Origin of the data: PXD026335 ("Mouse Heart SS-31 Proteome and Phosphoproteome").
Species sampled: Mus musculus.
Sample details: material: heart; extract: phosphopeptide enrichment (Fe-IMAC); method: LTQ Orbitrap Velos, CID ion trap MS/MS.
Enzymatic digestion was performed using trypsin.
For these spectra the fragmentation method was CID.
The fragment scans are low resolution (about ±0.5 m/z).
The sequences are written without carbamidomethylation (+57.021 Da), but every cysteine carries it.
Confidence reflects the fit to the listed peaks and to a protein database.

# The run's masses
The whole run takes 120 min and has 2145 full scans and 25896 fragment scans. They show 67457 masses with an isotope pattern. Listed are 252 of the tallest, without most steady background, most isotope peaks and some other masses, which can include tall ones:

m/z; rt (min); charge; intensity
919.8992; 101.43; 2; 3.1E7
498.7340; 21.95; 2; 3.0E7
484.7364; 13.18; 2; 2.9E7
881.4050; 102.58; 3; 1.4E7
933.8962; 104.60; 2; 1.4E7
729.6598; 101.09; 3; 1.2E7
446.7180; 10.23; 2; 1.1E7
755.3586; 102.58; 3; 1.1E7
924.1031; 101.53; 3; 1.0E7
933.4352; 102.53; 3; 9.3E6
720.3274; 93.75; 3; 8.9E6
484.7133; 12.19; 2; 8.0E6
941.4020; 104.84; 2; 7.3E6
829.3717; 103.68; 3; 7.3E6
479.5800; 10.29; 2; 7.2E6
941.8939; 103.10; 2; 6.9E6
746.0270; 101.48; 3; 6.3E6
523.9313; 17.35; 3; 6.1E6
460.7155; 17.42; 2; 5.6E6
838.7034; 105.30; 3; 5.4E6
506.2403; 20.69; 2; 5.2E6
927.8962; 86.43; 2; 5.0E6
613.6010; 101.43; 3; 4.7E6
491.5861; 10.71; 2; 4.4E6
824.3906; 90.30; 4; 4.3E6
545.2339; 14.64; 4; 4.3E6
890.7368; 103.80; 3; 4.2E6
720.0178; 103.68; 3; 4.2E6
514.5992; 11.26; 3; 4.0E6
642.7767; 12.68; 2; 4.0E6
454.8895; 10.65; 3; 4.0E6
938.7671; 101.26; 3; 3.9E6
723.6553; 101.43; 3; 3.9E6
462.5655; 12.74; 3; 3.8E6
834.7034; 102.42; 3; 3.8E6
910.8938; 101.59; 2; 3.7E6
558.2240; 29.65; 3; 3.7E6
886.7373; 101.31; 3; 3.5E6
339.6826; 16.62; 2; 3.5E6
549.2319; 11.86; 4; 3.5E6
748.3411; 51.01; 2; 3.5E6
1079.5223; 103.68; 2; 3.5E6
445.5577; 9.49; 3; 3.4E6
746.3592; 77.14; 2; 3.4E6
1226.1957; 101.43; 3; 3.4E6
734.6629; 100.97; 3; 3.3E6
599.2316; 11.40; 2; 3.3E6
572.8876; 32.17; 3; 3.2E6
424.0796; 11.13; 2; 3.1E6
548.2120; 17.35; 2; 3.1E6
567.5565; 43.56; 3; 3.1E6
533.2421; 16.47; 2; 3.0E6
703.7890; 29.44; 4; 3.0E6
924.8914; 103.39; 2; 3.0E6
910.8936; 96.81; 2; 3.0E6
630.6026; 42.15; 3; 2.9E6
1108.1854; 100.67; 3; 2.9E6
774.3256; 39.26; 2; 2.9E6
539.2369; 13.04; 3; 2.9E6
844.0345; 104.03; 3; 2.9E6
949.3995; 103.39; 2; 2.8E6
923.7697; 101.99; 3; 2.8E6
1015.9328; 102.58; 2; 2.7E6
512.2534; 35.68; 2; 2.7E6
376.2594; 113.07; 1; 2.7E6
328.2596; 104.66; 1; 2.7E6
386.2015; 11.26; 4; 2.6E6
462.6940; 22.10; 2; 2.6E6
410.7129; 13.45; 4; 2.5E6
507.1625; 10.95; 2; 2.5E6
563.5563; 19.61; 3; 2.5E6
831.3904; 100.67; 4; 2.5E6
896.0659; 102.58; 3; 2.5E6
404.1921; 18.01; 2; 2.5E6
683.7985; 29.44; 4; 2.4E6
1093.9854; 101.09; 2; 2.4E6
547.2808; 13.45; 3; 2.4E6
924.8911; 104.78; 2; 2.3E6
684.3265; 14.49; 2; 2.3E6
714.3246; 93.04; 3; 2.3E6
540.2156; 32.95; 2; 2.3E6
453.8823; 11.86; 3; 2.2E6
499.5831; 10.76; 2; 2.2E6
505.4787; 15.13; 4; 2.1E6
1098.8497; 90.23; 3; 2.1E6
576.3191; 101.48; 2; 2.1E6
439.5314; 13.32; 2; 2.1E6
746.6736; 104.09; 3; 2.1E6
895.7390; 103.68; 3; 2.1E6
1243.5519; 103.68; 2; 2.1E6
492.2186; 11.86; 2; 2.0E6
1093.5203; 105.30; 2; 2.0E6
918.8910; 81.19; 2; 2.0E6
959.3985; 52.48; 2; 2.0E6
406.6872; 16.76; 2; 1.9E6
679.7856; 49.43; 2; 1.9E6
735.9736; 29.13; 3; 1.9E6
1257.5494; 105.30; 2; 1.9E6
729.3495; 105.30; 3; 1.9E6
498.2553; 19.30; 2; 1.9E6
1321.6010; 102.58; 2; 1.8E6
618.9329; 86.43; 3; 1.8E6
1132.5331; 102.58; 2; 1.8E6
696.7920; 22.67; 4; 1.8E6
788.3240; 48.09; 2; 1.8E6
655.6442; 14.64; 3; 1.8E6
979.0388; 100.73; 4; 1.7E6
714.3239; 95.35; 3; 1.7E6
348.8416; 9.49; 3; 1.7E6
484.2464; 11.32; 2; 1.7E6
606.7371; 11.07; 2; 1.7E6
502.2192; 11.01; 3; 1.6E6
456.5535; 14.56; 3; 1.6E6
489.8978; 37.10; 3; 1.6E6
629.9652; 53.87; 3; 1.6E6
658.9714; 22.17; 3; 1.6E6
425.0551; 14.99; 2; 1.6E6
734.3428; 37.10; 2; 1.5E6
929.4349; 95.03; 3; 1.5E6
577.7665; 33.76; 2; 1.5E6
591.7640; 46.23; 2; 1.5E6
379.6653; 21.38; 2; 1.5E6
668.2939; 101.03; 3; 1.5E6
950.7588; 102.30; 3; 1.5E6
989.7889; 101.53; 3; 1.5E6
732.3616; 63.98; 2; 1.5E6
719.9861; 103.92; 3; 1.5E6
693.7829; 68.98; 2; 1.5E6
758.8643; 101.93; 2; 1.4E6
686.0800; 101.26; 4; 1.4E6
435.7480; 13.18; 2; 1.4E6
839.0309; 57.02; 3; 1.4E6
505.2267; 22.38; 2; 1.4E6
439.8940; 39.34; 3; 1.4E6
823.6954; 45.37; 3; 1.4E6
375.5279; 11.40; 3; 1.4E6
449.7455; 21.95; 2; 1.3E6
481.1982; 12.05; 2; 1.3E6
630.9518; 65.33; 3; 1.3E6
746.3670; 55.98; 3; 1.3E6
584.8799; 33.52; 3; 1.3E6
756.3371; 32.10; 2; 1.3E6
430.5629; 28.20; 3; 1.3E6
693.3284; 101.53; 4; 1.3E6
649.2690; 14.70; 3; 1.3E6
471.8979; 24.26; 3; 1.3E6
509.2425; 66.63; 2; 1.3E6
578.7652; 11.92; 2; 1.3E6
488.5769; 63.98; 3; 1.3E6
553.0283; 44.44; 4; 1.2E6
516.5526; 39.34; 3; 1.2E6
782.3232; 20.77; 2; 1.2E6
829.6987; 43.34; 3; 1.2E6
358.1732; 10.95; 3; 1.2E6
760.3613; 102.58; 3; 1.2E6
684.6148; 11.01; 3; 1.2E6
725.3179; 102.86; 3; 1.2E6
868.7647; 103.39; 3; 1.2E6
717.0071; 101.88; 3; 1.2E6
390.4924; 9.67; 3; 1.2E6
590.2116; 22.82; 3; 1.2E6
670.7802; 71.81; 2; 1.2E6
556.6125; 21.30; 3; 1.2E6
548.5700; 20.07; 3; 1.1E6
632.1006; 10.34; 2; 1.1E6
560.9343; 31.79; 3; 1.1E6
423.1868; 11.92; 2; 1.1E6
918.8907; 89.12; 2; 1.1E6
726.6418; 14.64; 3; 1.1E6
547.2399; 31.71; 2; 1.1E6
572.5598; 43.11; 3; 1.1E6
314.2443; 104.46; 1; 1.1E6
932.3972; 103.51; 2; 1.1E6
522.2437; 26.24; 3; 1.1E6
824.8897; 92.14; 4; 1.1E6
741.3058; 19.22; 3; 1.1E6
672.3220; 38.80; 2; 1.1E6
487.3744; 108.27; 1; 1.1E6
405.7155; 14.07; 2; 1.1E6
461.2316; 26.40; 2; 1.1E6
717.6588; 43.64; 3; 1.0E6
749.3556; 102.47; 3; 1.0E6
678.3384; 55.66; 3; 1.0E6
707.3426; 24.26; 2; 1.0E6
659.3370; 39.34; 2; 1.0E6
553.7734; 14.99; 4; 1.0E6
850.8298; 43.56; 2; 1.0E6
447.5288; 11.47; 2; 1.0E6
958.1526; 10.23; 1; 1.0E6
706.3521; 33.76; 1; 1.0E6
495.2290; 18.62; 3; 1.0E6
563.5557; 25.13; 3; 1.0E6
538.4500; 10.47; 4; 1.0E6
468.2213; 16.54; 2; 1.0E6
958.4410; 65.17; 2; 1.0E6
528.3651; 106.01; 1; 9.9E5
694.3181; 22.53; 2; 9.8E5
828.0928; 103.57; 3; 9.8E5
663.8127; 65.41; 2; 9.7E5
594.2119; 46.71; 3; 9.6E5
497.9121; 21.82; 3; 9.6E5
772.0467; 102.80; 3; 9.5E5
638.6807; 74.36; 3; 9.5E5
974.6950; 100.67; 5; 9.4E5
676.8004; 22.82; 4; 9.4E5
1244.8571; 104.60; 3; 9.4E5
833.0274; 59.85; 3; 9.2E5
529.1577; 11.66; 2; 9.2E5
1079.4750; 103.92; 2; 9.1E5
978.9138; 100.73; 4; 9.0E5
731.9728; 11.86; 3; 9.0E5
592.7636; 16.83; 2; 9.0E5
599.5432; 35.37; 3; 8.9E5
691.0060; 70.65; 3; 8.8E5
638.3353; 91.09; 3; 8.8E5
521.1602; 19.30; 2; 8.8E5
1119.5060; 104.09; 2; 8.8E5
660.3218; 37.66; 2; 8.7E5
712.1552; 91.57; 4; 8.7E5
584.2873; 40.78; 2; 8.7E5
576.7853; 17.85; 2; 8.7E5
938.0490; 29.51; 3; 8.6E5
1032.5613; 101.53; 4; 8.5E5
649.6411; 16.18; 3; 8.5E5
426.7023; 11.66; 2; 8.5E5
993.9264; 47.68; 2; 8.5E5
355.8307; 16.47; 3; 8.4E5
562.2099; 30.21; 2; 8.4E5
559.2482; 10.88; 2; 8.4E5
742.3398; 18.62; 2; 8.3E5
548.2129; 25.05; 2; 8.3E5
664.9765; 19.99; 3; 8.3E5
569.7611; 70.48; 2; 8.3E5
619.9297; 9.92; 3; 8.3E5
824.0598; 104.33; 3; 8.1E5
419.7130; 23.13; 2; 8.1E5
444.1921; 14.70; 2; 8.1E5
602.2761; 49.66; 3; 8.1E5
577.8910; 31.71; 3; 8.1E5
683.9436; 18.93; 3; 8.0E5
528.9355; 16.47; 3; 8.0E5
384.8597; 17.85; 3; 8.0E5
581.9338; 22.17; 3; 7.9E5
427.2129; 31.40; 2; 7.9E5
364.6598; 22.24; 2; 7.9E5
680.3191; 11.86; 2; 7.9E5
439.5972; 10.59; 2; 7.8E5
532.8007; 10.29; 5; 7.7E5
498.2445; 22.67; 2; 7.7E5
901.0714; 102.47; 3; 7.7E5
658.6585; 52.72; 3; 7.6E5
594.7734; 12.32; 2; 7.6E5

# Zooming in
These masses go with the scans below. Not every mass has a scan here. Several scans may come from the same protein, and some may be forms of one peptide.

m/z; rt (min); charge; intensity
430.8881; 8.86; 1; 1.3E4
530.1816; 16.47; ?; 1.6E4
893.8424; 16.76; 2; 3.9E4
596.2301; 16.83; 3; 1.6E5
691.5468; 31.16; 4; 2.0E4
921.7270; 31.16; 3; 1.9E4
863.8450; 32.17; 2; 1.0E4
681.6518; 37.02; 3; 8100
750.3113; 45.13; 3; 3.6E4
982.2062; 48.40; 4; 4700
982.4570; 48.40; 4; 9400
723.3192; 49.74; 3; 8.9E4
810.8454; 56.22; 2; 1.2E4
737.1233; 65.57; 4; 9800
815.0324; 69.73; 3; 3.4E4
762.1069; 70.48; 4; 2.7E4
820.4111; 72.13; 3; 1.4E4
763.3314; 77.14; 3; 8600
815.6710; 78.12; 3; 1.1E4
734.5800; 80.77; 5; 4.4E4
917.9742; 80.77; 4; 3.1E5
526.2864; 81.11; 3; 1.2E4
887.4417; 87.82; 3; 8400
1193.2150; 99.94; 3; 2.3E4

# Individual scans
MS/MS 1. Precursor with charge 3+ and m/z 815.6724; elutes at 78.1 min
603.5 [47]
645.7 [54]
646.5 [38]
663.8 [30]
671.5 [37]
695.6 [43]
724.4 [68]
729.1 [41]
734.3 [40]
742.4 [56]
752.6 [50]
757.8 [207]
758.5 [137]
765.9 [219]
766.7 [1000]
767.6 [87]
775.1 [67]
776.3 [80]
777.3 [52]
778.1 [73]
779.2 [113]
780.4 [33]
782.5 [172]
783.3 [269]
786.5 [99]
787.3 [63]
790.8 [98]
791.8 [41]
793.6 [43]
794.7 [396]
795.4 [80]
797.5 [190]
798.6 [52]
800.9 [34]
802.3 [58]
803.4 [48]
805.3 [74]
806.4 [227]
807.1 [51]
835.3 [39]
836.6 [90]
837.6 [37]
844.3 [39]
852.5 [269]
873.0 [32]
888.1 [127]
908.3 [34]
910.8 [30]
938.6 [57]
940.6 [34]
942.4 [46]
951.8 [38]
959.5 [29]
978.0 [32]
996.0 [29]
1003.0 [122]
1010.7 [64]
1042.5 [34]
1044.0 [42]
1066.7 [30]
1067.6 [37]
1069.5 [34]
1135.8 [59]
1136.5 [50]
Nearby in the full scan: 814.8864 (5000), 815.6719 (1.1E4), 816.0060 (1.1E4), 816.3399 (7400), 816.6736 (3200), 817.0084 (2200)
Leading candidate: [Gln->pyro-Glu]-QEAEETAPDLSEGYS[Phospho]TADELAR
Estimated confidence: 0.60
Lower-ranked matches: [Gln->pyro-Glu]-QEAEETAPDLSEGYST[Phospho]ADELAR (prob. 0.10); [Gln->pyro-Glu]-QEAEETAPDLS[Phospho]EGYSTADELAR (prob. 0.05); anything else (prob. 0.25)
These differ only in where the modification sits.
From: Obscurin (Obscn, A2AAJ9), if the peptide is right
What each peak is, taking the likeliest candidate: 742.4 = b7, 783.3 = prec-H3PO4^3, 852.5 = y15^2, 888.1 = y16^2, 942.4 = y8, 1003.0 = y18^2

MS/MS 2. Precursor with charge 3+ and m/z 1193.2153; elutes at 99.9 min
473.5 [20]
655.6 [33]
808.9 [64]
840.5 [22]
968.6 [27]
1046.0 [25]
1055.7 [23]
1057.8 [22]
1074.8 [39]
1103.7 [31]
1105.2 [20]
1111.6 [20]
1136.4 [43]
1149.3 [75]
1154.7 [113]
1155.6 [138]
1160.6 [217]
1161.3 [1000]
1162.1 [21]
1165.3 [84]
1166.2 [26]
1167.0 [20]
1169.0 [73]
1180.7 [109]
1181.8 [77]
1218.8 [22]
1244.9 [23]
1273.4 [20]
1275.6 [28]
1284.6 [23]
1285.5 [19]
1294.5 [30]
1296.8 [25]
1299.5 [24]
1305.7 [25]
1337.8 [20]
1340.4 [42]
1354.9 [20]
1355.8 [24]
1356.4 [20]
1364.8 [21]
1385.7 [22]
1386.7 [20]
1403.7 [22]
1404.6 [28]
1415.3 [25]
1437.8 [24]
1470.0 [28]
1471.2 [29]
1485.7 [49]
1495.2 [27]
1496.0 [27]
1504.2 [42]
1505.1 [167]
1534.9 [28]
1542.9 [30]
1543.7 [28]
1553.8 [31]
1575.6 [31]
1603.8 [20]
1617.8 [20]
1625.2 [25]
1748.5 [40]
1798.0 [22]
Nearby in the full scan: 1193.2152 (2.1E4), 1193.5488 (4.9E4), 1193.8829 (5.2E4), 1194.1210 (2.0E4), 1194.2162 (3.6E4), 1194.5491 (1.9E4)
Leading candidate: TASAYDYGYSHGLTDSSLLLEDYSSKLS[Phospho]PQTK
Estimated confidence: 0.70
Lower-ranked matches: TASAYDYGYSHGLTDSSLLLEDYSS[Phospho]KLSPQTK (prob. 0.10); anything else (prob. 0.20)
These differ only in where the modification sits.
From: Myomesin-1 (Myom1, Q62234)
What each peak is, taking the likeliest candidate: 655.6 = y6-H3PO4, 968.6 = y8, 1046.0 = y18^2, 1160.6 = prec-H3PO4^3, 1180.7 = b22^2, 1244.9 = y23-H3PO4^2, 1273.4 = b12, 1305.7 = b24^2, 1354.9 = y25-H3PO4^2, 1364.8 = y12-H3PO4, 1403.7 = y25^2, 1504.2 = b28-H3PO4^2, 1542.9 = y27^2

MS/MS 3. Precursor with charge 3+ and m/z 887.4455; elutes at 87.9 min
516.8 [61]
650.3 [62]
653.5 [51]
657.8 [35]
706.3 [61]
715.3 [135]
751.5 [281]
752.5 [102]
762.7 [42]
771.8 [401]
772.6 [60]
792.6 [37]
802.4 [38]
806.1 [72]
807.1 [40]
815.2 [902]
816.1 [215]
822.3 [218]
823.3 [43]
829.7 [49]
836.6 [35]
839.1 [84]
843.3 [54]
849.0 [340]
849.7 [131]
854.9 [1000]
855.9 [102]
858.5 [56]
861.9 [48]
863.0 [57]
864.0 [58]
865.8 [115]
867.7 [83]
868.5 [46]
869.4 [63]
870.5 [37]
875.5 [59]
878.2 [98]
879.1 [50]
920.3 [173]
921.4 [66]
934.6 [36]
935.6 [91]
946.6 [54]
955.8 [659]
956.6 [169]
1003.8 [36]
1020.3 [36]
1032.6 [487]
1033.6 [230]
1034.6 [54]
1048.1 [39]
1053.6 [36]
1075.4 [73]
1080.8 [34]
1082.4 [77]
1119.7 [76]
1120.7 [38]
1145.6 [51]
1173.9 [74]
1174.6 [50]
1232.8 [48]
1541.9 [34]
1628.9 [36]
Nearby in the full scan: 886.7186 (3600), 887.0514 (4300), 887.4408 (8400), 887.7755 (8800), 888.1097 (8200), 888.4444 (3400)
Leading candidate: KADGPRPSLDYVELSPLAPSS[Phospho]PQR
Estimated confidence: 0.75
Lower-ranked matches: KADGPRPSLDYVELSPLAPS[Phospho]SPQR (prob. 0.10)
These differ only in where the modification sits.
From: TRIO and F-actin-binding protein (Triobp, Q99KW3)
What each peak is, taking the likeliest candidate: 653.5 = y6-H3PO4, 715.3 = b13^2, 751.5 = y6, 752.5 = y6+i, 771.8 = b14^2, 792.6 = b8-NH3, 815.2 = b15^2, 839.1 = y23-H2O^3, 854.9 = prec-H3PO4^3, 920.3 = b17^2, 934.6 = y9-H3PO4, 935.6 = y8, 955.8 = b18^2, 1032.6 = y9, 1033.6 = y9+i, 1082.4 = b21-H3PO4^2, 1119.7 = y10, 1120.7 = y10+i, 1173.9 = y21^2, 1232.8 = y11, 1541.9 = b14, 1628.9 = b15

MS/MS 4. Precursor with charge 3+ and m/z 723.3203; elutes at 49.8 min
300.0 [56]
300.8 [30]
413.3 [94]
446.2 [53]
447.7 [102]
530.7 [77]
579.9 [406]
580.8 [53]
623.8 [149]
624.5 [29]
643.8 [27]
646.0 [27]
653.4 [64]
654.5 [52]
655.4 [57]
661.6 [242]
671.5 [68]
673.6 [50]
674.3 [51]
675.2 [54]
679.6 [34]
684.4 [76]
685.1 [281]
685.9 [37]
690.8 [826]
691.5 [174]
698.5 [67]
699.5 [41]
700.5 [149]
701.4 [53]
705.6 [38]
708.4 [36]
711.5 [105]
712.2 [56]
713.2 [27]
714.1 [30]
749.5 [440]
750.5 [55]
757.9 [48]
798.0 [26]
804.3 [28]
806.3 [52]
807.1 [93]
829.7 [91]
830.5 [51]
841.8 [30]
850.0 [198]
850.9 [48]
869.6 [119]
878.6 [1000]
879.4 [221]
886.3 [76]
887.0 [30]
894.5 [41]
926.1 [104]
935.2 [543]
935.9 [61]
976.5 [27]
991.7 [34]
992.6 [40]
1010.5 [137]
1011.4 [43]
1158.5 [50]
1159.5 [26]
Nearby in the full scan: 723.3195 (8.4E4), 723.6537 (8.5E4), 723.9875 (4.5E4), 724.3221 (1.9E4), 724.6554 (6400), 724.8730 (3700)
Leading candidate: DALLGSNPNKPS[Phospho]PPSS[Phospho]PSSR
Estimated confidence: 0.80
Lower-ranked matches: DALLGSNPNKPS[Phospho]PPS[Phospho]SPSSR (prob. 0.15)
These differ only in where the modification sits.
From: Myomesin-1 (Myom1, Q62234)
What each peak is, taking the likeliest candidate: 413.3 = b4, 446.2 = y4, 447.7 = y8^2, 579.9 = y10^2, 623.8 = y17^3, 643.8 = y11^2, 653.4 = b7-H2O, 661.6 = y18^3, 671.5 = b7, 685.1 = y19^3, 685.9 = b14-H3PO4^2, 690.8 = prec-H3PO4^3, 700.5 = y13-H3PO4^2 or y6, 749.5 = y13^2, 829.7 = y16-H3PO4^2, 850.0 = y15^2, 869.6 = y16-H2O^2, 878.6 = y16^2, 894.5 = y8, 926.1 = y17-H2O^2, 935.2 = y17^2, 991.7 = y18^2, 992.6 = b10-H2O, 1010.5 = b10, 1011.4 = b10+i, 1158.5 = y10, 1159.5 = y10+i

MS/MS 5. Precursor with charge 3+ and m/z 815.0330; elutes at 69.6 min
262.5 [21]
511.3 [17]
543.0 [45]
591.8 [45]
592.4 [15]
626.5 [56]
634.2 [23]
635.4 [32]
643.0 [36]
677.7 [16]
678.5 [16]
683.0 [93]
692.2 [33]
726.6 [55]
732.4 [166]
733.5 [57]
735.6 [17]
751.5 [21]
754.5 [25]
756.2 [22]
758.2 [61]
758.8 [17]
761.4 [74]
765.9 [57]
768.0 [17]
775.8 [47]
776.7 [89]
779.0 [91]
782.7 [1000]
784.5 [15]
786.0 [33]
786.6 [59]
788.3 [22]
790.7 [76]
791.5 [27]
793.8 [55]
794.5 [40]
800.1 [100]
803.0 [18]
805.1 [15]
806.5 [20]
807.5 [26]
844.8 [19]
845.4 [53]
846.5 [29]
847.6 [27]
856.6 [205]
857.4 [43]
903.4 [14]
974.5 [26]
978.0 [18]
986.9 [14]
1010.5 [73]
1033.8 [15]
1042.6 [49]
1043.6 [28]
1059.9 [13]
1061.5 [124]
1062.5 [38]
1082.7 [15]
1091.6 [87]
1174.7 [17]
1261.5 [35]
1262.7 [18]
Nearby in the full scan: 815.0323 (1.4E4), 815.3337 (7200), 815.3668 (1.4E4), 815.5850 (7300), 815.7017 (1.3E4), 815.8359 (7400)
Leading candidate: RM[Oxidation]S[Phospho]REPTLDSISELPEEDSR
Estimated confidence: 0.75
Lower-ranked matches: RM[Oxidation]SREPT[Phospho]LDSISELPEEDSR (prob. 0.20)
These differ only in where the modification sits.
From: Obscurin (Obscn, A2AAJ9)
What each peak is, taking the likeliest candidate: 543.0 = b9-H3PO4^2, 591.8 = b9^2, 643.0 = b11-H3PO4^2, 683.0 = b11-H2O^2, 732.4 = y6, 733.5 = y6+i, 756.2 = b5, 782.7 = prec-H3PO4^3, 800.1 = b13^2, 807.5 = b14-H3PO4^2, 845.4 = y7, 846.5 = y7+i, 974.5 = y8, 1042.6 = b18-H3PO4^2, 1061.5 = y9, 1062.5 = y9+i, 1091.6 = b18^2, 1174.7 = y10, 1261.5 = y11, 1262.7 = y11+i

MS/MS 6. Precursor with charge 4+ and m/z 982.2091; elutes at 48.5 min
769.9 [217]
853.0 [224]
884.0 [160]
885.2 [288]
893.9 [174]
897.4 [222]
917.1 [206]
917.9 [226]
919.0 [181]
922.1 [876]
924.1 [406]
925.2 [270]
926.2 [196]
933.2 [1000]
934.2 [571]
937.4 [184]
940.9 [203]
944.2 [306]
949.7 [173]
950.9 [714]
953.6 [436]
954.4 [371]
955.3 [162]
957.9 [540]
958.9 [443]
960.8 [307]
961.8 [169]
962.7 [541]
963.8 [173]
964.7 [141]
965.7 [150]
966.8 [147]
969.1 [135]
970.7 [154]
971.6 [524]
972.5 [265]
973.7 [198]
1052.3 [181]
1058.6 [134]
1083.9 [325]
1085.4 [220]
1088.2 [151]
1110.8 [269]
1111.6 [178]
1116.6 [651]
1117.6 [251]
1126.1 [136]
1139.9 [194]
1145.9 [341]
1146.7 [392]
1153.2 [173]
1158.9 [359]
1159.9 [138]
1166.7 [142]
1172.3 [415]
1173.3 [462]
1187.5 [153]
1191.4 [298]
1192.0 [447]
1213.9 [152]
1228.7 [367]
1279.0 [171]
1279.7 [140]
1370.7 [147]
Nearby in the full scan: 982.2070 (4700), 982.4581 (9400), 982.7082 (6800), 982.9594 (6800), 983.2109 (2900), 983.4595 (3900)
Leading candidate: LLQGPAPSS[Phospho]PSKAPHSPESPGHSDNPQSSPDSLEASPR
Estimated confidence: 0.35
Lower-ranked matches: LLQGPAPSSPSKAPHS[Phospho]PESPGHSDNPQSSPDSLEASPR (prob. 0.20); LLQGPAPSSPSKAPHSPES[Phospho]PGHSDNPQSSPDSLEASPR (prob. 0.15); LLQGPAPS[Phospho]SPSKAPHSPESPGHSDNPQSSPDSLEASPR (prob. 0.10); anything else (prob. 0.20)
These differ only in where the modification sits.
From: PGC-1 and ERR-induced regulator in muscle protein 1 (Perm1, Q149B8), if the peptide is right
What each peak is, taking the likeliest candidate: 957.9 = prec-H3PO4^4, 971.6 = y9, 972.5 = y9+i, 1052.3 = b21^2, 1058.6 = y10, 1145.9 = y22^2, 1370.7 = y13

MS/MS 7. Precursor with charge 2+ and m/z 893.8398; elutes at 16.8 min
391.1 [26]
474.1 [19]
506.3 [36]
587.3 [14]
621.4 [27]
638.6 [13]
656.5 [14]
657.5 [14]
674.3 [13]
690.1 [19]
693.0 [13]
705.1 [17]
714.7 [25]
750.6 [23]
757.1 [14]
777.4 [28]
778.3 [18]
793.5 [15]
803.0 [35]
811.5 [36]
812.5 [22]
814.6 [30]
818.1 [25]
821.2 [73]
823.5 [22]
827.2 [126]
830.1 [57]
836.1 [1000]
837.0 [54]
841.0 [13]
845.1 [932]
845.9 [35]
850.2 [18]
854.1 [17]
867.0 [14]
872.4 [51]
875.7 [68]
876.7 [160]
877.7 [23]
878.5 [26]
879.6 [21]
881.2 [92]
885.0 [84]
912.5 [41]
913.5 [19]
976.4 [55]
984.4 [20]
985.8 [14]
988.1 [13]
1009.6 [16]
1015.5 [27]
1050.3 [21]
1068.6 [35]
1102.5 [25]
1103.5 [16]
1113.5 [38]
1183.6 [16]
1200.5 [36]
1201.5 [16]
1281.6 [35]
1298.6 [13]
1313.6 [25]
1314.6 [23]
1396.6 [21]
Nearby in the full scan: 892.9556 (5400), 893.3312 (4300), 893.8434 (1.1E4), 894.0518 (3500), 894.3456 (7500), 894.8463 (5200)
Leading candidate: TGEADLSHTSS[Phospho]DDESR
Estimated confidence: 0.60
Lower-ranked matches: TGEADLSHTS[Phospho]SDDESR (prob. 0.40)
These differ only in where the modification sits.
From: Obscurin (Obscn, A2AAJ9)
What each peak is, taking the likeliest candidate: 506.3 = y4, 621.4 = y5, 777.4 = y7-H3PO4, 778.3 = y7-H3PO4+i, 811.5 = b8, 812.5 = b8+i, 845.1 = prec-H3PO4^2, 878.5 = y8-H3PO4, 885.0 = prec-H2O^2, 912.5 = b9, 913.5 = b9+i, 976.4 = y8, 1015.5 = y9-H3PO4, 1068.6 = b11-H3PO4, 1102.5 = y10-H3PO4, 1103.5 = y10-H3PO4+i, 1113.5 = y9, 1183.6 = b12-H3PO4, 1200.5 = y10, 1201.5 = y10+i, 1281.6 = b12, 1298.6 = b13-H3PO4, 1313.6 = y11, 1314.6 = y11+i, 1396.6 = b13

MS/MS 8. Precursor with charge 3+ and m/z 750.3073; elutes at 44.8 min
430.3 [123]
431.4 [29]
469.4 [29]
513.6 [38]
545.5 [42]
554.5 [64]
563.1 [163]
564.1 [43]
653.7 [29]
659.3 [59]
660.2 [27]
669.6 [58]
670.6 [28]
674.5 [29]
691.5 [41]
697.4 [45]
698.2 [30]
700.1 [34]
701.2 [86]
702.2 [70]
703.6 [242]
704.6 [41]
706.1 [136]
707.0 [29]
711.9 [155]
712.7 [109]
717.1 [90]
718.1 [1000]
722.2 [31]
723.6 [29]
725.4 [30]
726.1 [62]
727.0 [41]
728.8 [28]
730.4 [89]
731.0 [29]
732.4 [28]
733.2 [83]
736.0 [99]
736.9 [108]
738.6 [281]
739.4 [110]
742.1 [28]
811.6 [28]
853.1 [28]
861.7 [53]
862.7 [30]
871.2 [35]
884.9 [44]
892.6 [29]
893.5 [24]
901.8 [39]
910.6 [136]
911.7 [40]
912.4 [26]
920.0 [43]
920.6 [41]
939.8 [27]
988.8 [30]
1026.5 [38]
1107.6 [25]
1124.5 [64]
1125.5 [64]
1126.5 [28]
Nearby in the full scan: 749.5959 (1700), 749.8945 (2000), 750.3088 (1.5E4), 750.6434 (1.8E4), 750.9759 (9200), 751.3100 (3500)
Leading candidate: no confident match

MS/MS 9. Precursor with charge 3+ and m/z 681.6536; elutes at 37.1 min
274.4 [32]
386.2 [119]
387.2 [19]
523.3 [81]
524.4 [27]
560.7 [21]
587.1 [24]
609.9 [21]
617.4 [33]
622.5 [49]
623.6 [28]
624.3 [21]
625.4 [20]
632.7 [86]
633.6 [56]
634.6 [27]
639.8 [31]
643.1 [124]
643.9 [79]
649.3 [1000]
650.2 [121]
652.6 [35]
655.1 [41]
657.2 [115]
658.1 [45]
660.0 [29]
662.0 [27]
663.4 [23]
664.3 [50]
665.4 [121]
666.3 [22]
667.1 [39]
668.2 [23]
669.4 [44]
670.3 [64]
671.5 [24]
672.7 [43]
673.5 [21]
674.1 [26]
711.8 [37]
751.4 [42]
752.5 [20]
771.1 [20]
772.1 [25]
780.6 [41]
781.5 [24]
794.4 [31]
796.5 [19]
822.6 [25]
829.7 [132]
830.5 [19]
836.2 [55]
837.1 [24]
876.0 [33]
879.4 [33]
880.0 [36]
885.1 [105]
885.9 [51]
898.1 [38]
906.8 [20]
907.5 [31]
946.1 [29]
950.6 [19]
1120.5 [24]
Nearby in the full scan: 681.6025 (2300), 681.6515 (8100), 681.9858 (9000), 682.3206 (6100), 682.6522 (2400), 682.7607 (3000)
Leading candidate: RQS[Phospho]NVELGEAQEVHPGGR
Estimated confidence: 0.99
From: Protein Shroom3 (Shroom3, Q9QXN0)
What each peak is: 386.2 = y4, 387.2 = y4+i, 523.3 = y5, 524.4 = y5+i, 649.3 = prec-H3PO4^3, 665.4 = b5, 666.3 = b5+i, 751.4 = y7, 752.5 = y7+i, 780.6 = b14-H3PO4^2, 794.4 = b6, 829.7 = b14^2, 880.0 = y16^2, 907.5 = b7

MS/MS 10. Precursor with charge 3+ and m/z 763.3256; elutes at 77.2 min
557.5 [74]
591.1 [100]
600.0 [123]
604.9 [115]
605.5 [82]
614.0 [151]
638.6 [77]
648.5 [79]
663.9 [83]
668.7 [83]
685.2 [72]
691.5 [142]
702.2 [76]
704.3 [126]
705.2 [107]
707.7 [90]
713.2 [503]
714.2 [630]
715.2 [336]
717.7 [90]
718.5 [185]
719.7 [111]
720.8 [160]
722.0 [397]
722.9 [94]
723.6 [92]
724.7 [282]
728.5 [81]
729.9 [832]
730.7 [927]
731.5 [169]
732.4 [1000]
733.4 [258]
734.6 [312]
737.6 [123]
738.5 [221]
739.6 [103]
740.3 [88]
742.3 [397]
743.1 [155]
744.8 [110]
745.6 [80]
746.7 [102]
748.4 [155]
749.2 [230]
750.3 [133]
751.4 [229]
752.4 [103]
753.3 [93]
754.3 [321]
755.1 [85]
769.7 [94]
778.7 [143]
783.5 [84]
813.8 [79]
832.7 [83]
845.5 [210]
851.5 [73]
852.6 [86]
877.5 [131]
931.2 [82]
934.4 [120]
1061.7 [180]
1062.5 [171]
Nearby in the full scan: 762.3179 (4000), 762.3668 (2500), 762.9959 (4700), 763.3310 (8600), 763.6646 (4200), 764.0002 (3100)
Leading candidate: no peptide assigned

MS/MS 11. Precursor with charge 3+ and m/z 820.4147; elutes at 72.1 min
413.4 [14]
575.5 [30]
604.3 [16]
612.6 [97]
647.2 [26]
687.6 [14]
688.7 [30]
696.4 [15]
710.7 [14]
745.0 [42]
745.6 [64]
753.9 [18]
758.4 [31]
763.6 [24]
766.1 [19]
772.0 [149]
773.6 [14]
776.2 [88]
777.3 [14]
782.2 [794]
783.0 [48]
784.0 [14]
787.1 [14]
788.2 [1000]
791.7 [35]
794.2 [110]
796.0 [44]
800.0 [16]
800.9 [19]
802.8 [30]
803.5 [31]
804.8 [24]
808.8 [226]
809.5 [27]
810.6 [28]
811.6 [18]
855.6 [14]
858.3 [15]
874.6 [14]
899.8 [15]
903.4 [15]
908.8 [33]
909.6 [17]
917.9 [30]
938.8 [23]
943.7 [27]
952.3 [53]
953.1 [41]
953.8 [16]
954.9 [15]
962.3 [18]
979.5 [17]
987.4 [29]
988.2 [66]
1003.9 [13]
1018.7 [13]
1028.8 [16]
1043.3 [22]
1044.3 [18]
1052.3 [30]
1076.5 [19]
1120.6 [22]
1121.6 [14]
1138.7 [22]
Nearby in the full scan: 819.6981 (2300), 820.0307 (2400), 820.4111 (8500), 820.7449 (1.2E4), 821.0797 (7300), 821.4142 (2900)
Leading candidate: EGGLEASTKPVS[Phospho]PTAEHLSLTVR
Estimated confidence: 0.95
From: PGC-1 and ERR-induced regulator in muscle protein 1 (Perm1, Q149B8)
What each peak is: 575.5 = y5, 612.6 = y11^2, 647.2 = y12-H3PO4^2, 688.7 = y6, 788.2 = prec-H3PO4^3, 794.2 = y14^2, 908.8 = y16^2, 938.8 = y18-H3PO4^2, 952.3 = y17^2, 1052.3 = y19^2, 1138.7 = b12-H3PO4

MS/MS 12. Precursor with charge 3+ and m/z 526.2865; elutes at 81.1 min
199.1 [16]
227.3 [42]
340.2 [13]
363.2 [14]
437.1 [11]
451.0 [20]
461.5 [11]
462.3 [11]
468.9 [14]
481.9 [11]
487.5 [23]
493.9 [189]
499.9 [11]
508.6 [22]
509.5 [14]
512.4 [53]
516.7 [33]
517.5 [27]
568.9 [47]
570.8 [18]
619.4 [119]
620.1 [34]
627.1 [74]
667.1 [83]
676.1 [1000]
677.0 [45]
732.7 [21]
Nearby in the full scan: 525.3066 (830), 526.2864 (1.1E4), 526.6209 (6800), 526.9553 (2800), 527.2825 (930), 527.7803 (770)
Leading candidate: LILTLTHGS[Phospho]VVSTR
Estimated confidence: 0.80
Lower-ranked matches: LILTLT[Phospho]HGSVVSTR (prob. 0.10)
These differ only in where the modification sits.
From: Fatty acid-binding protein, heart (Fabp3, P11404)
What each peak is, taking the likeliest candidate: 227.3 = b2, 493.9 = prec-H3PO4^3, 512.4 = y9^2, 568.9 = y10^2, 619.4 = y11^2, 627.1 = y12-H3PO4^2, 667.1 = y12-H2O^2, 676.1 = y12^2, 732.7 = y13^2

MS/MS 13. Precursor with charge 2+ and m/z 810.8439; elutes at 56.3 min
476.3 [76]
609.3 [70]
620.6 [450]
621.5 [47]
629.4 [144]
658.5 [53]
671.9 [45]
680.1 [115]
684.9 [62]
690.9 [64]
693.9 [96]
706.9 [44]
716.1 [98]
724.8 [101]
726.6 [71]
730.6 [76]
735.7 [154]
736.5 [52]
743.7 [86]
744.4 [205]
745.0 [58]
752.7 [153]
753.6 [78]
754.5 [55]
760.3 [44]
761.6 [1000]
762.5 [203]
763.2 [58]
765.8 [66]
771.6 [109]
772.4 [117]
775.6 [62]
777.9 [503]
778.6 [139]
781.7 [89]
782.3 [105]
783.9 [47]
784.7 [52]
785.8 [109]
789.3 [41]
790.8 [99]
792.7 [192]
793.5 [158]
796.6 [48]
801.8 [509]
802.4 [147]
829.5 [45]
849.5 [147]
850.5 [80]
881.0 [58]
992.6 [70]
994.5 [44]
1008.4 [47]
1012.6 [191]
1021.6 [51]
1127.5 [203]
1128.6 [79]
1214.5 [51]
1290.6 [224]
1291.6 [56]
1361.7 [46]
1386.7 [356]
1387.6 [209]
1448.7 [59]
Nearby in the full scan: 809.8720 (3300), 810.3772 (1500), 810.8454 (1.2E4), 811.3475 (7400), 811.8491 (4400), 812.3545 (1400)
Leading candidate: TASAYDYGYSHGLTD
Estimated confidence: 0.99
From: Myomesin-1 (Myom1, Q62234)
What each peak is: 476.3 = b5-H2O, 609.3 = b6, 629.4 = y6, 693.9 = b13^2, 724.8 = y13^2, 744.4 = b14^2 or a7, 760.3 = y14^2, 772.4 = b7, 801.8 = prec-H2O^2, 829.5 = b8, 849.5 = y8, 850.5 = y8+i, 992.6 = b9, 994.5 = y9-H2O, 1012.6 = y9, 1127.5 = y10, 1128.6 = y10+i, 1290.6 = y11, 1291.6 = y11+i, 1361.7 = y12, 1386.7 = b13, 1387.6 = b13+i, 1448.7 = y13

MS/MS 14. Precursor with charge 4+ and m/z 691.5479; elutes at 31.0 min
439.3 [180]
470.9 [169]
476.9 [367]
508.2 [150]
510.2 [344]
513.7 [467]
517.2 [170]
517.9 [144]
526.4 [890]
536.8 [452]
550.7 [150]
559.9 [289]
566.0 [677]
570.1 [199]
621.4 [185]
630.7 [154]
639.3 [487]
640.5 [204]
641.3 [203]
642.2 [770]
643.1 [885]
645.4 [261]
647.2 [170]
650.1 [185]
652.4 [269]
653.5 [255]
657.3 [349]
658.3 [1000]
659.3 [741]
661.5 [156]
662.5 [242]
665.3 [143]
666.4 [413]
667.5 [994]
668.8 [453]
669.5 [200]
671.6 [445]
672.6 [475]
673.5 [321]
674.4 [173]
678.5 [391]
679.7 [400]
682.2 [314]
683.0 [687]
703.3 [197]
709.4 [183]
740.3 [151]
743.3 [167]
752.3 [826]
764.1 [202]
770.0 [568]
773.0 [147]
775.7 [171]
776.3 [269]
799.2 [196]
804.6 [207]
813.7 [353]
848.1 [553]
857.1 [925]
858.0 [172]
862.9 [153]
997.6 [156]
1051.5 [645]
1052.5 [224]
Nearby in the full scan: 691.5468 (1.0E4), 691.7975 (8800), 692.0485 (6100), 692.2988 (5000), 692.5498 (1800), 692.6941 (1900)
Leading candidate: APHSPESPGHSDNPQSSPDSLEAS[Phospho]PR
Estimated confidence: 0.90
From: PGC-1 and ERR-induced regulator in muscle protein 1 (Perm1, Q149B8)
What each peak is: 439.3 = y3, 510.2 = y4, 639.3 = y5, 657.3 = b13^2, 667.5 = prec-H3PO4^4, 671.6 = b20^3, 752.3 = y6, 770.0 = b15^2, 813.7 = b16^2, 857.1 = b17^2, 997.6 = b10 or b20-H2O^2, 1051.5 = y9, 1052.5 = y9+i

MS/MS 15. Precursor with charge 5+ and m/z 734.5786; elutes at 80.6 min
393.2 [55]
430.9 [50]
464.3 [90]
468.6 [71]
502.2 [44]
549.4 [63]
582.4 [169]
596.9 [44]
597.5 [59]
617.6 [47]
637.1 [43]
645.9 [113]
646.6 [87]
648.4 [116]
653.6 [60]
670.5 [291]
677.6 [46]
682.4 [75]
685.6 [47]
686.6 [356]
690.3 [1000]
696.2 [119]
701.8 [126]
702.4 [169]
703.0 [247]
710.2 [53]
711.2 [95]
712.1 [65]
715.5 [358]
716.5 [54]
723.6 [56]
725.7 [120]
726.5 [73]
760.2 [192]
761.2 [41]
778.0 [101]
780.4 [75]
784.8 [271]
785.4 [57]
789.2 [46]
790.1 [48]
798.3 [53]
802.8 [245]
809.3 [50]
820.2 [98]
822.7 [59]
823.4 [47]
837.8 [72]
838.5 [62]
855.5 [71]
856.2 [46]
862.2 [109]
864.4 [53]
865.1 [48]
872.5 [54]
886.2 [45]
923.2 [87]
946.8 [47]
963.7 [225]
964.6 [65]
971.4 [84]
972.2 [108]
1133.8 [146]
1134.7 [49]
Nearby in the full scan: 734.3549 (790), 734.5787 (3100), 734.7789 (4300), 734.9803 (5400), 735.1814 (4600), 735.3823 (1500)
Leading candidate: [Gln->pyro-Glu]-QLPAAAPDKTEVTGDHIPTPQDLPQRKPSLVAS[Phospho]K
Estimated confidence: 0.55
Lower-ranked matches: [Gln->pyro-Glu]-QLPAAAPDKTEVTGDHIPTPQDLPQRKPS[Phospho]LVASK (prob. 0.35)
These differ only in where the modification sits.
From: cAMP-regulated phosphoprotein 19 (Arpp19, P56212)
What each peak is, taking the likeliest candidate: 393.2 = b4, 464.3 = b5, 645.9 = y11^2, 648.4 = y17^3, 702.4 = y12^2, 715.5 = prec-H3PO4^5, 760.2 = y13^2, 864.4 = b17^2, 963.7 = b19^2 or b27^3, 971.4 = y17^2, 1133.8 = b22^2 or y21-H3PO4^2

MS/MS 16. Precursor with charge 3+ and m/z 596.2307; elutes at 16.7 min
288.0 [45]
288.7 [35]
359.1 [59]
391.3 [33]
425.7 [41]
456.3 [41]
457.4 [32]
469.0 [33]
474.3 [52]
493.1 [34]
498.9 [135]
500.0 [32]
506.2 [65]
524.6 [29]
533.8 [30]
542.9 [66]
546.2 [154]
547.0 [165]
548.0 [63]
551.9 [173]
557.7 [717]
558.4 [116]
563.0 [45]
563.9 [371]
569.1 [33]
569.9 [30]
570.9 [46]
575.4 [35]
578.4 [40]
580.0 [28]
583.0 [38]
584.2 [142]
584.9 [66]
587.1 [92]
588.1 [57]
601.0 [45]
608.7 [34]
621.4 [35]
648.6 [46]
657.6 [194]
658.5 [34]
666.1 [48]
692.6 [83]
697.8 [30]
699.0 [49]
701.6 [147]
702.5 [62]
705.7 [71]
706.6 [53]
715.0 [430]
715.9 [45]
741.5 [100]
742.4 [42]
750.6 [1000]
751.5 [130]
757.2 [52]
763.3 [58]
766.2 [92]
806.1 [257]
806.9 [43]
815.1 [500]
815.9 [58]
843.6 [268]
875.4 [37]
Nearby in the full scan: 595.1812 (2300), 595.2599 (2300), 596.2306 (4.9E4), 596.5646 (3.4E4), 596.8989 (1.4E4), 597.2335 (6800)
Leading candidate: TGEADLSHTSS[Phospho]DDESR
Estimated confidence: 0.50
Lower-ranked matches: TGEADLSHTS[Phospho]SDDESR (prob. 0.20); TGEADLS[Phospho]HTSSDDESR (prob. 0.20); TGEADLSHT[Phospho]SSDDESR (prob. 0.10)
These differ only in where the modification sits.
From: Obscurin (Obscn, A2AAJ9)
What each peak is, taking the likeliest candidate: 288.0 = b3, 359.1 = b4, 391.3 = y3, 474.3 = b5, 506.2 = y4, 551.9 = y10-H3PO4^2, 563.9 = prec-H3PO4^3, 584.2 = b11^2, 587.1 = b6, 657.6 = y11^2, 701.6 = y13-H3PO4^2, 715.0 = y12^2, 741.5 = y13-H2O^2, 750.6 = y13^2, 766.2 = y14-H3PO4^2, 815.1 = y14^2, 843.6 = y15^2, 875.4 = y7

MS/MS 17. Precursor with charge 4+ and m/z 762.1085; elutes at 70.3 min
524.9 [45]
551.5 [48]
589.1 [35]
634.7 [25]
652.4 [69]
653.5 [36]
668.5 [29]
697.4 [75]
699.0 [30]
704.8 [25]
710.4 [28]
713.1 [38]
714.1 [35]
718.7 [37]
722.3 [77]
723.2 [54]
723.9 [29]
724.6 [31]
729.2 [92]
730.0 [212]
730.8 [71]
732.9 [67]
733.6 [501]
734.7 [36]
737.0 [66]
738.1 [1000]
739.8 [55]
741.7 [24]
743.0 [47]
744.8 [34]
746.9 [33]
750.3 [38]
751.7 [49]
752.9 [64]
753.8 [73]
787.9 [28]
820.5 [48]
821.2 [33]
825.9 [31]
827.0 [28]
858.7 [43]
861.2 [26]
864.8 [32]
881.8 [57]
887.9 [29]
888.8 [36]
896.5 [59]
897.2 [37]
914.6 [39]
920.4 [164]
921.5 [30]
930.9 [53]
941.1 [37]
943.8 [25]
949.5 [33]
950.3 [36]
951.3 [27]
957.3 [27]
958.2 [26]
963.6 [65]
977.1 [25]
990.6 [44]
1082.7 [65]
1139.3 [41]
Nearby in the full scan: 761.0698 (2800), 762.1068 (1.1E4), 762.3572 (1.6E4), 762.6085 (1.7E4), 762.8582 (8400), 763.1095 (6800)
Leading candidate: TGEADLSHTSS[Phospho]DDESRAGTPSLVTYLKK
Estimated confidence: 0.20
Lower-ranked matches: TGEADLS[Phospho]HTSSDDESRAGTPSLVTYLKK (prob. 0.15); TGEADLSHTS[Phospho]SDDESRAGTPSLVTYLKK (prob. 0.15); T[Phospho]GEADLSHTSSDDESRAGTPSLVTYLKK (prob. 0.15); anything else (prob. 0.35)
These differ only in where the modification sits.
From: Obscurin (Obscn, A2AAJ9), if the peptide is right
What each peak is, taking the likeliest candidate: 551.5 = y4, 652.4 = y5, 653.5 = y5+i, 738.1 = prec-H3PO4^4, 864.8 = y7, 920.4 = b17^2 or y25^3

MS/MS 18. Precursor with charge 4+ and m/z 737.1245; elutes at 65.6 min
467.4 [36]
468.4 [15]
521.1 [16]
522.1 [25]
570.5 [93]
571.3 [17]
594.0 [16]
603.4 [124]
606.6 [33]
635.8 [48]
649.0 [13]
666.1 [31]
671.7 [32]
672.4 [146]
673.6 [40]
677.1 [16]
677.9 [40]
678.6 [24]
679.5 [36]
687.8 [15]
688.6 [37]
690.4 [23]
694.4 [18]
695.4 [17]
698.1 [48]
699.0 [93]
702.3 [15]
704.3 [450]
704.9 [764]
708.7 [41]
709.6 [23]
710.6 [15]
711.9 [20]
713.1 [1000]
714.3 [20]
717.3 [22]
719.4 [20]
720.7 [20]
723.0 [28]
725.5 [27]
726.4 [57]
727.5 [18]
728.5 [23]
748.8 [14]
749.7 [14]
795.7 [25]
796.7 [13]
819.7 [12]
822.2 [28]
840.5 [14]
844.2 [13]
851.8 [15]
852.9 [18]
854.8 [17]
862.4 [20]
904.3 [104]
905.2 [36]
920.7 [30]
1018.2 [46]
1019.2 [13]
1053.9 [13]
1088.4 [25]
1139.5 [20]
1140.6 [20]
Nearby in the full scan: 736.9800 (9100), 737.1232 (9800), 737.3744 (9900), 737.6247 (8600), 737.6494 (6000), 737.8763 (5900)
Leading candidate: AALHVVSKPVQEVHPDVPMAS[Phospho]PNVSTR
Estimated confidence: 0.80
Lower-ranked matches: AALHVVSKPVQEVHPDVPMASPNVS[Phospho]TR (prob. 0.10)
These differ only in where the modification sits.
From: PGC-1 and ERR-induced regulator in muscle protein 1 (Perm1, Q149B8)
What each peak is, taking the likeliest candidate: 570.5 = y10^2 or b16^3, 603.4 = b17^3, 678.6 = b7, 713.1 = prec-H3PO4^4, 904.3 = b17^2, 1018.2 = b19^2, 1088.4 = b21-H3PO4^2, 1139.5 = y10

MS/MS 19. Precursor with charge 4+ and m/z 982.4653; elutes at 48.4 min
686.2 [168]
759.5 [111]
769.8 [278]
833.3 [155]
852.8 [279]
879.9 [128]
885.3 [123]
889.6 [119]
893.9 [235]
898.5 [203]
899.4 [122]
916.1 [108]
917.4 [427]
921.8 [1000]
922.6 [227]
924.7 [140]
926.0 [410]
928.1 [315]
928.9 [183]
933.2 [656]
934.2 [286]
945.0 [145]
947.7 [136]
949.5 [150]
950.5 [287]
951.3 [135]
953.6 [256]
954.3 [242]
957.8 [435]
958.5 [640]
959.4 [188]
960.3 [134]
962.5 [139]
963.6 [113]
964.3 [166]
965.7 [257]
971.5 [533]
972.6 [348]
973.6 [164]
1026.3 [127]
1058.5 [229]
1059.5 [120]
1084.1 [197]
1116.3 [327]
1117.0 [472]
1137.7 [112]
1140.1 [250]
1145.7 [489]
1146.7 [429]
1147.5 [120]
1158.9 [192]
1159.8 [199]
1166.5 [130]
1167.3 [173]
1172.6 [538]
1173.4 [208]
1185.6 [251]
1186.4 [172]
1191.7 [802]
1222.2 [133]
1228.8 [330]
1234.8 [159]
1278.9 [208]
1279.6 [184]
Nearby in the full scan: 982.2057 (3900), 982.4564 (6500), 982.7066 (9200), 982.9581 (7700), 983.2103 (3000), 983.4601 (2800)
Leading candidate: LLQGPAPSSPSKAPHSPES[Phospho]PGHSDNPQSSPDSLEASPR with an M+1 precursor
Estimated confidence: 0.30
Lower-ranked matches: LLQGPAPSSPSKAPHS[Phospho]PESPGHSDNPQSSPDSLEASPR with an M+1 precursor (prob. 0.25); LLQGPAPSS[Phospho]PSKAPHSPESPGHSDNPQSSPDSLEASPR with an M+1 precursor (prob. 0.15); LLQGPAPS[Phospho]SPSKAPHSPESPGHSDNPQSSPDSLEASPR with an M+1 precursor (prob. 0.05); anything else (prob. 0.25)
These differ only in where the modification sits.
From: PGC-1 and ERR-induced regulator in muscle protein 1 (Perm1, Q149B8), if the peptide is right
What each peak is, taking the likeliest candidate: 759.5 = y7, 926.0 = b19-H3PO4^2, 928.1 = b27^3, 957.8 = prec-H3PO4^4, 971.5 = y9, 972.6 = y9+i, 1058.5 = y10, 1059.5 = y10+i, 1116.3 = y32^3, 1137.7 = y21^2, 1172.6 = b24-H3PO4^2 or y34^3, 1234.8 = b13

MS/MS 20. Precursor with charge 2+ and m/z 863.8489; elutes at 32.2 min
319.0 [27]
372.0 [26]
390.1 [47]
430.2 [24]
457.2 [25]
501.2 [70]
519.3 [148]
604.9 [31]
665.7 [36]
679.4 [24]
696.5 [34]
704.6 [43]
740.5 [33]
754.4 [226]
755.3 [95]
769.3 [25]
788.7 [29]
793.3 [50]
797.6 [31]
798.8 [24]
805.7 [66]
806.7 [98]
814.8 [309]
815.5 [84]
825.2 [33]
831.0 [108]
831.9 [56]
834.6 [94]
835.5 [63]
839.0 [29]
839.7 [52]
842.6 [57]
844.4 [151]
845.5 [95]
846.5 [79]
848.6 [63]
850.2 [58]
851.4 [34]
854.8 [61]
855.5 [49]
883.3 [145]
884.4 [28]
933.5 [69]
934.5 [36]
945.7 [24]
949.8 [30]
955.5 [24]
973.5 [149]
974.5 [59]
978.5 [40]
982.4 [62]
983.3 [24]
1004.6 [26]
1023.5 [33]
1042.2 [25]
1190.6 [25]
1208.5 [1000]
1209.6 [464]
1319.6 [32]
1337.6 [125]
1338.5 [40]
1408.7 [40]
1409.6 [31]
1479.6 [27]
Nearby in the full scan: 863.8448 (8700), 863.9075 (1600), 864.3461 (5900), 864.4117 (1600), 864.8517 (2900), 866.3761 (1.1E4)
Leading candidate: SCAAEPEVEPEAHEGD
Estimated confidence: 0.99
From: Hepatoma-derived growth factor (Hdgf, P51859)
What each peak is: 390.1 = b4, 457.2 = y4, 501.2 = b5-H2O, 519.3 = b5, 604.9 = y11^2, 740.5 = y14^2, 754.4 = y7, 755.3 = y7+i, 844.4 = b8, 845.5 = b8+i, 883.3 = y8, 884.4 = y8+i, 955.5 = b9-H2O, 973.5 = b9, 974.5 = b9+i, 982.4 = y9, 983.3 = y9+i, 1190.6 = y11-H2O, 1208.5 = y11, 1209.6 = y11+i, 1319.6 = y12-H2O, 1337.6 = y12, 1338.5 = y12+i, 1408.7 = y13, 1409.6 = y13+i, 1479.6 = y14

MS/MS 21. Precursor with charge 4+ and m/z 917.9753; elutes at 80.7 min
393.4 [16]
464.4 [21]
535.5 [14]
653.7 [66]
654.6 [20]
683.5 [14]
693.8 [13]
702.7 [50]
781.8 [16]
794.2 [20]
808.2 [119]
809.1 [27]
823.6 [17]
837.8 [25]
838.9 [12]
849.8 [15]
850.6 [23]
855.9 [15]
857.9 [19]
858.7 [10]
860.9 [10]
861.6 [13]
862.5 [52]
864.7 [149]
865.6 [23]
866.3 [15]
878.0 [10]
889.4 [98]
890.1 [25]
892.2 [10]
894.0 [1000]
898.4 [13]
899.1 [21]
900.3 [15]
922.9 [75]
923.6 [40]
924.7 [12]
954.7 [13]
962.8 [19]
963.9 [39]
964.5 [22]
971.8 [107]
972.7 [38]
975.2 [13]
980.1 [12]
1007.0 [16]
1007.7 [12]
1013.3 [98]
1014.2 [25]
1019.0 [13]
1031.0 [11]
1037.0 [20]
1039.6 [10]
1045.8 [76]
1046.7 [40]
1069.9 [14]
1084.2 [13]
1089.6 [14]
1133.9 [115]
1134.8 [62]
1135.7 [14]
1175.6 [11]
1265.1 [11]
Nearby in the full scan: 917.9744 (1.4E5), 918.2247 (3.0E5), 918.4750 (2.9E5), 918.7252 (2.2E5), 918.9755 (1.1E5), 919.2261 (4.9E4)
Leading candidate: [Gln->pyro-Glu]-QLPAAAPDKTEVTGDHIPTPQDLPQRKPS[Phospho]LVASK
Estimated confidence: 0.45
Lower-ranked matches: [Gln->pyro-Glu]-QLPAAAPDKTEVTGDHIPTPQDLPQRKPSLVAS[Phospho]K (prob. 0.35); [Gln->pyro-Glu]-QLPAAAPDKTEVTGDHIPT[Phospho]PQDLPQRKPSLVASK (prob. 0.10)
These differ only in where the modification sits.
From: cAMP-regulated phosphoprotein 19 (Arpp19, P56212)
What each peak is, taking the likeliest candidate: 464.4 = b5, 808.2 = b16^2, 864.7 = b17^2, 971.8 = y17^2, 1013.3 = y27^3, 1133.9 = b22^2 or y21-H3PO4^2

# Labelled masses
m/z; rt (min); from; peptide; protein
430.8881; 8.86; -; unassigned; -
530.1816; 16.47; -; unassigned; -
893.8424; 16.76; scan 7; TGEADLSHTSS[Phospho]DDESR (site uncertain); Obscn
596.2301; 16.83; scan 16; TGEADLSHTSS[Phospho]DDESR (site uncertain); Obscn
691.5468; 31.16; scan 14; APHSPESPGHSDNPQSSPDSLEAS[Phospho]PR; Perm1
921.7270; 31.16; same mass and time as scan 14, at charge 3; APHSPESPGHSDNPQSSPDSLEAS[Phospho]PR; Perm1
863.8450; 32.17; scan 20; SCAAEPEVEPEAHEGD; Hdgf
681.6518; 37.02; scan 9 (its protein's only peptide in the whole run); RQS[Phospho]NVELGEAQEVHPGGR; Shroom3 (rests on one peptide)
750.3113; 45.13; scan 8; unassigned; -
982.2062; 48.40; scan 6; LLQGPAPSS[Phospho]PSKAPHSPESPGHSDNPQSSPDSLEASPR (only a guess); Perm1, if the peptide is right
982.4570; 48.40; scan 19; LLQGPAPSSPSKAPHSPES[Phospho]PGHSDNPQSSPDSLEASPR with an M+1 precursor (only a guess); Perm1, if the peptide is right
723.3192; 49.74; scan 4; DALLGSNPNKPS[Phospho]PPSS[Phospho]PSSR (site uncertain); Myom1
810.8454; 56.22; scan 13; TASAYDYGYSHGLTD; Myom1
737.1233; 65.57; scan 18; AALHVVSKPVQEVHPDVPMAS[Phospho]PNVSTR (site uncertain); Perm1
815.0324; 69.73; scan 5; RM[Oxidation]S[Phospho]REPTLDSISELPEEDSR (site uncertain); Obscn
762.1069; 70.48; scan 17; TGEADLSHTSS[Phospho]DDESRAGTPSLVTYLKK (only a guess); Obscn, if the peptide is right
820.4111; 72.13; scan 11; EGGLEASTKPVS[Phospho]PTAEHLSLTVR; Perm1
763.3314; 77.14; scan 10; unassigned; -
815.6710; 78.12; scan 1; [Gln->pyro-Glu]-QEAEETAPDLSEGYS[Phospho]TADELAR (uncertain); Obscn, if the peptide is right
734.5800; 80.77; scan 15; [Gln->pyro-Glu]-QLPAAAPDKTEVTGDHIPTPQDLPQRKPSLVAS[Phospho]K (site uncertain); Arpp19
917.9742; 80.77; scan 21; [Gln->pyro-Glu]-QLPAAAPDKTEVTGDHIPTPQDLPQRKPS[Phospho]LVASK (site uncertain); Arpp19
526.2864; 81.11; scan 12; LILTLTHGS[Phospho]VVSTR (site uncertain); Fabp3
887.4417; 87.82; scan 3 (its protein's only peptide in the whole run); KADGPRPSLDYVELSPLAPSS[Phospho]PQR (site uncertain); Triobp (rests on one peptide)
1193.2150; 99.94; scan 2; TASAYDYGYSHGLTDSSLLLEDYSSKLS[Phospho]PQTK (site uncertain); Myom1

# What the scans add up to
- Scans 2, 4 and 13: 3 peptides of Myomesin-1 (Myom1, Q62234). These scans cover residues 97-128 and 852-871 of its 1667 residues.
- Scans 5, 7 and 16: 2 peptides of Obscurin (Obscn, A2AAJ9). These scans cover residues 5697-5716 and 5744-5759 of its 8886 residues. Scans 1 and 17 may belong here too.
- Scans 11, 14 and 18: 3 peptides of PGC-1 and ERR-induced regulator in muscle protein 1 (Perm1, Q149B8). These scans cover residues 153-178, 269-295 and 704-726 of its 807 residues. Scans 6 and 19 may belong here too.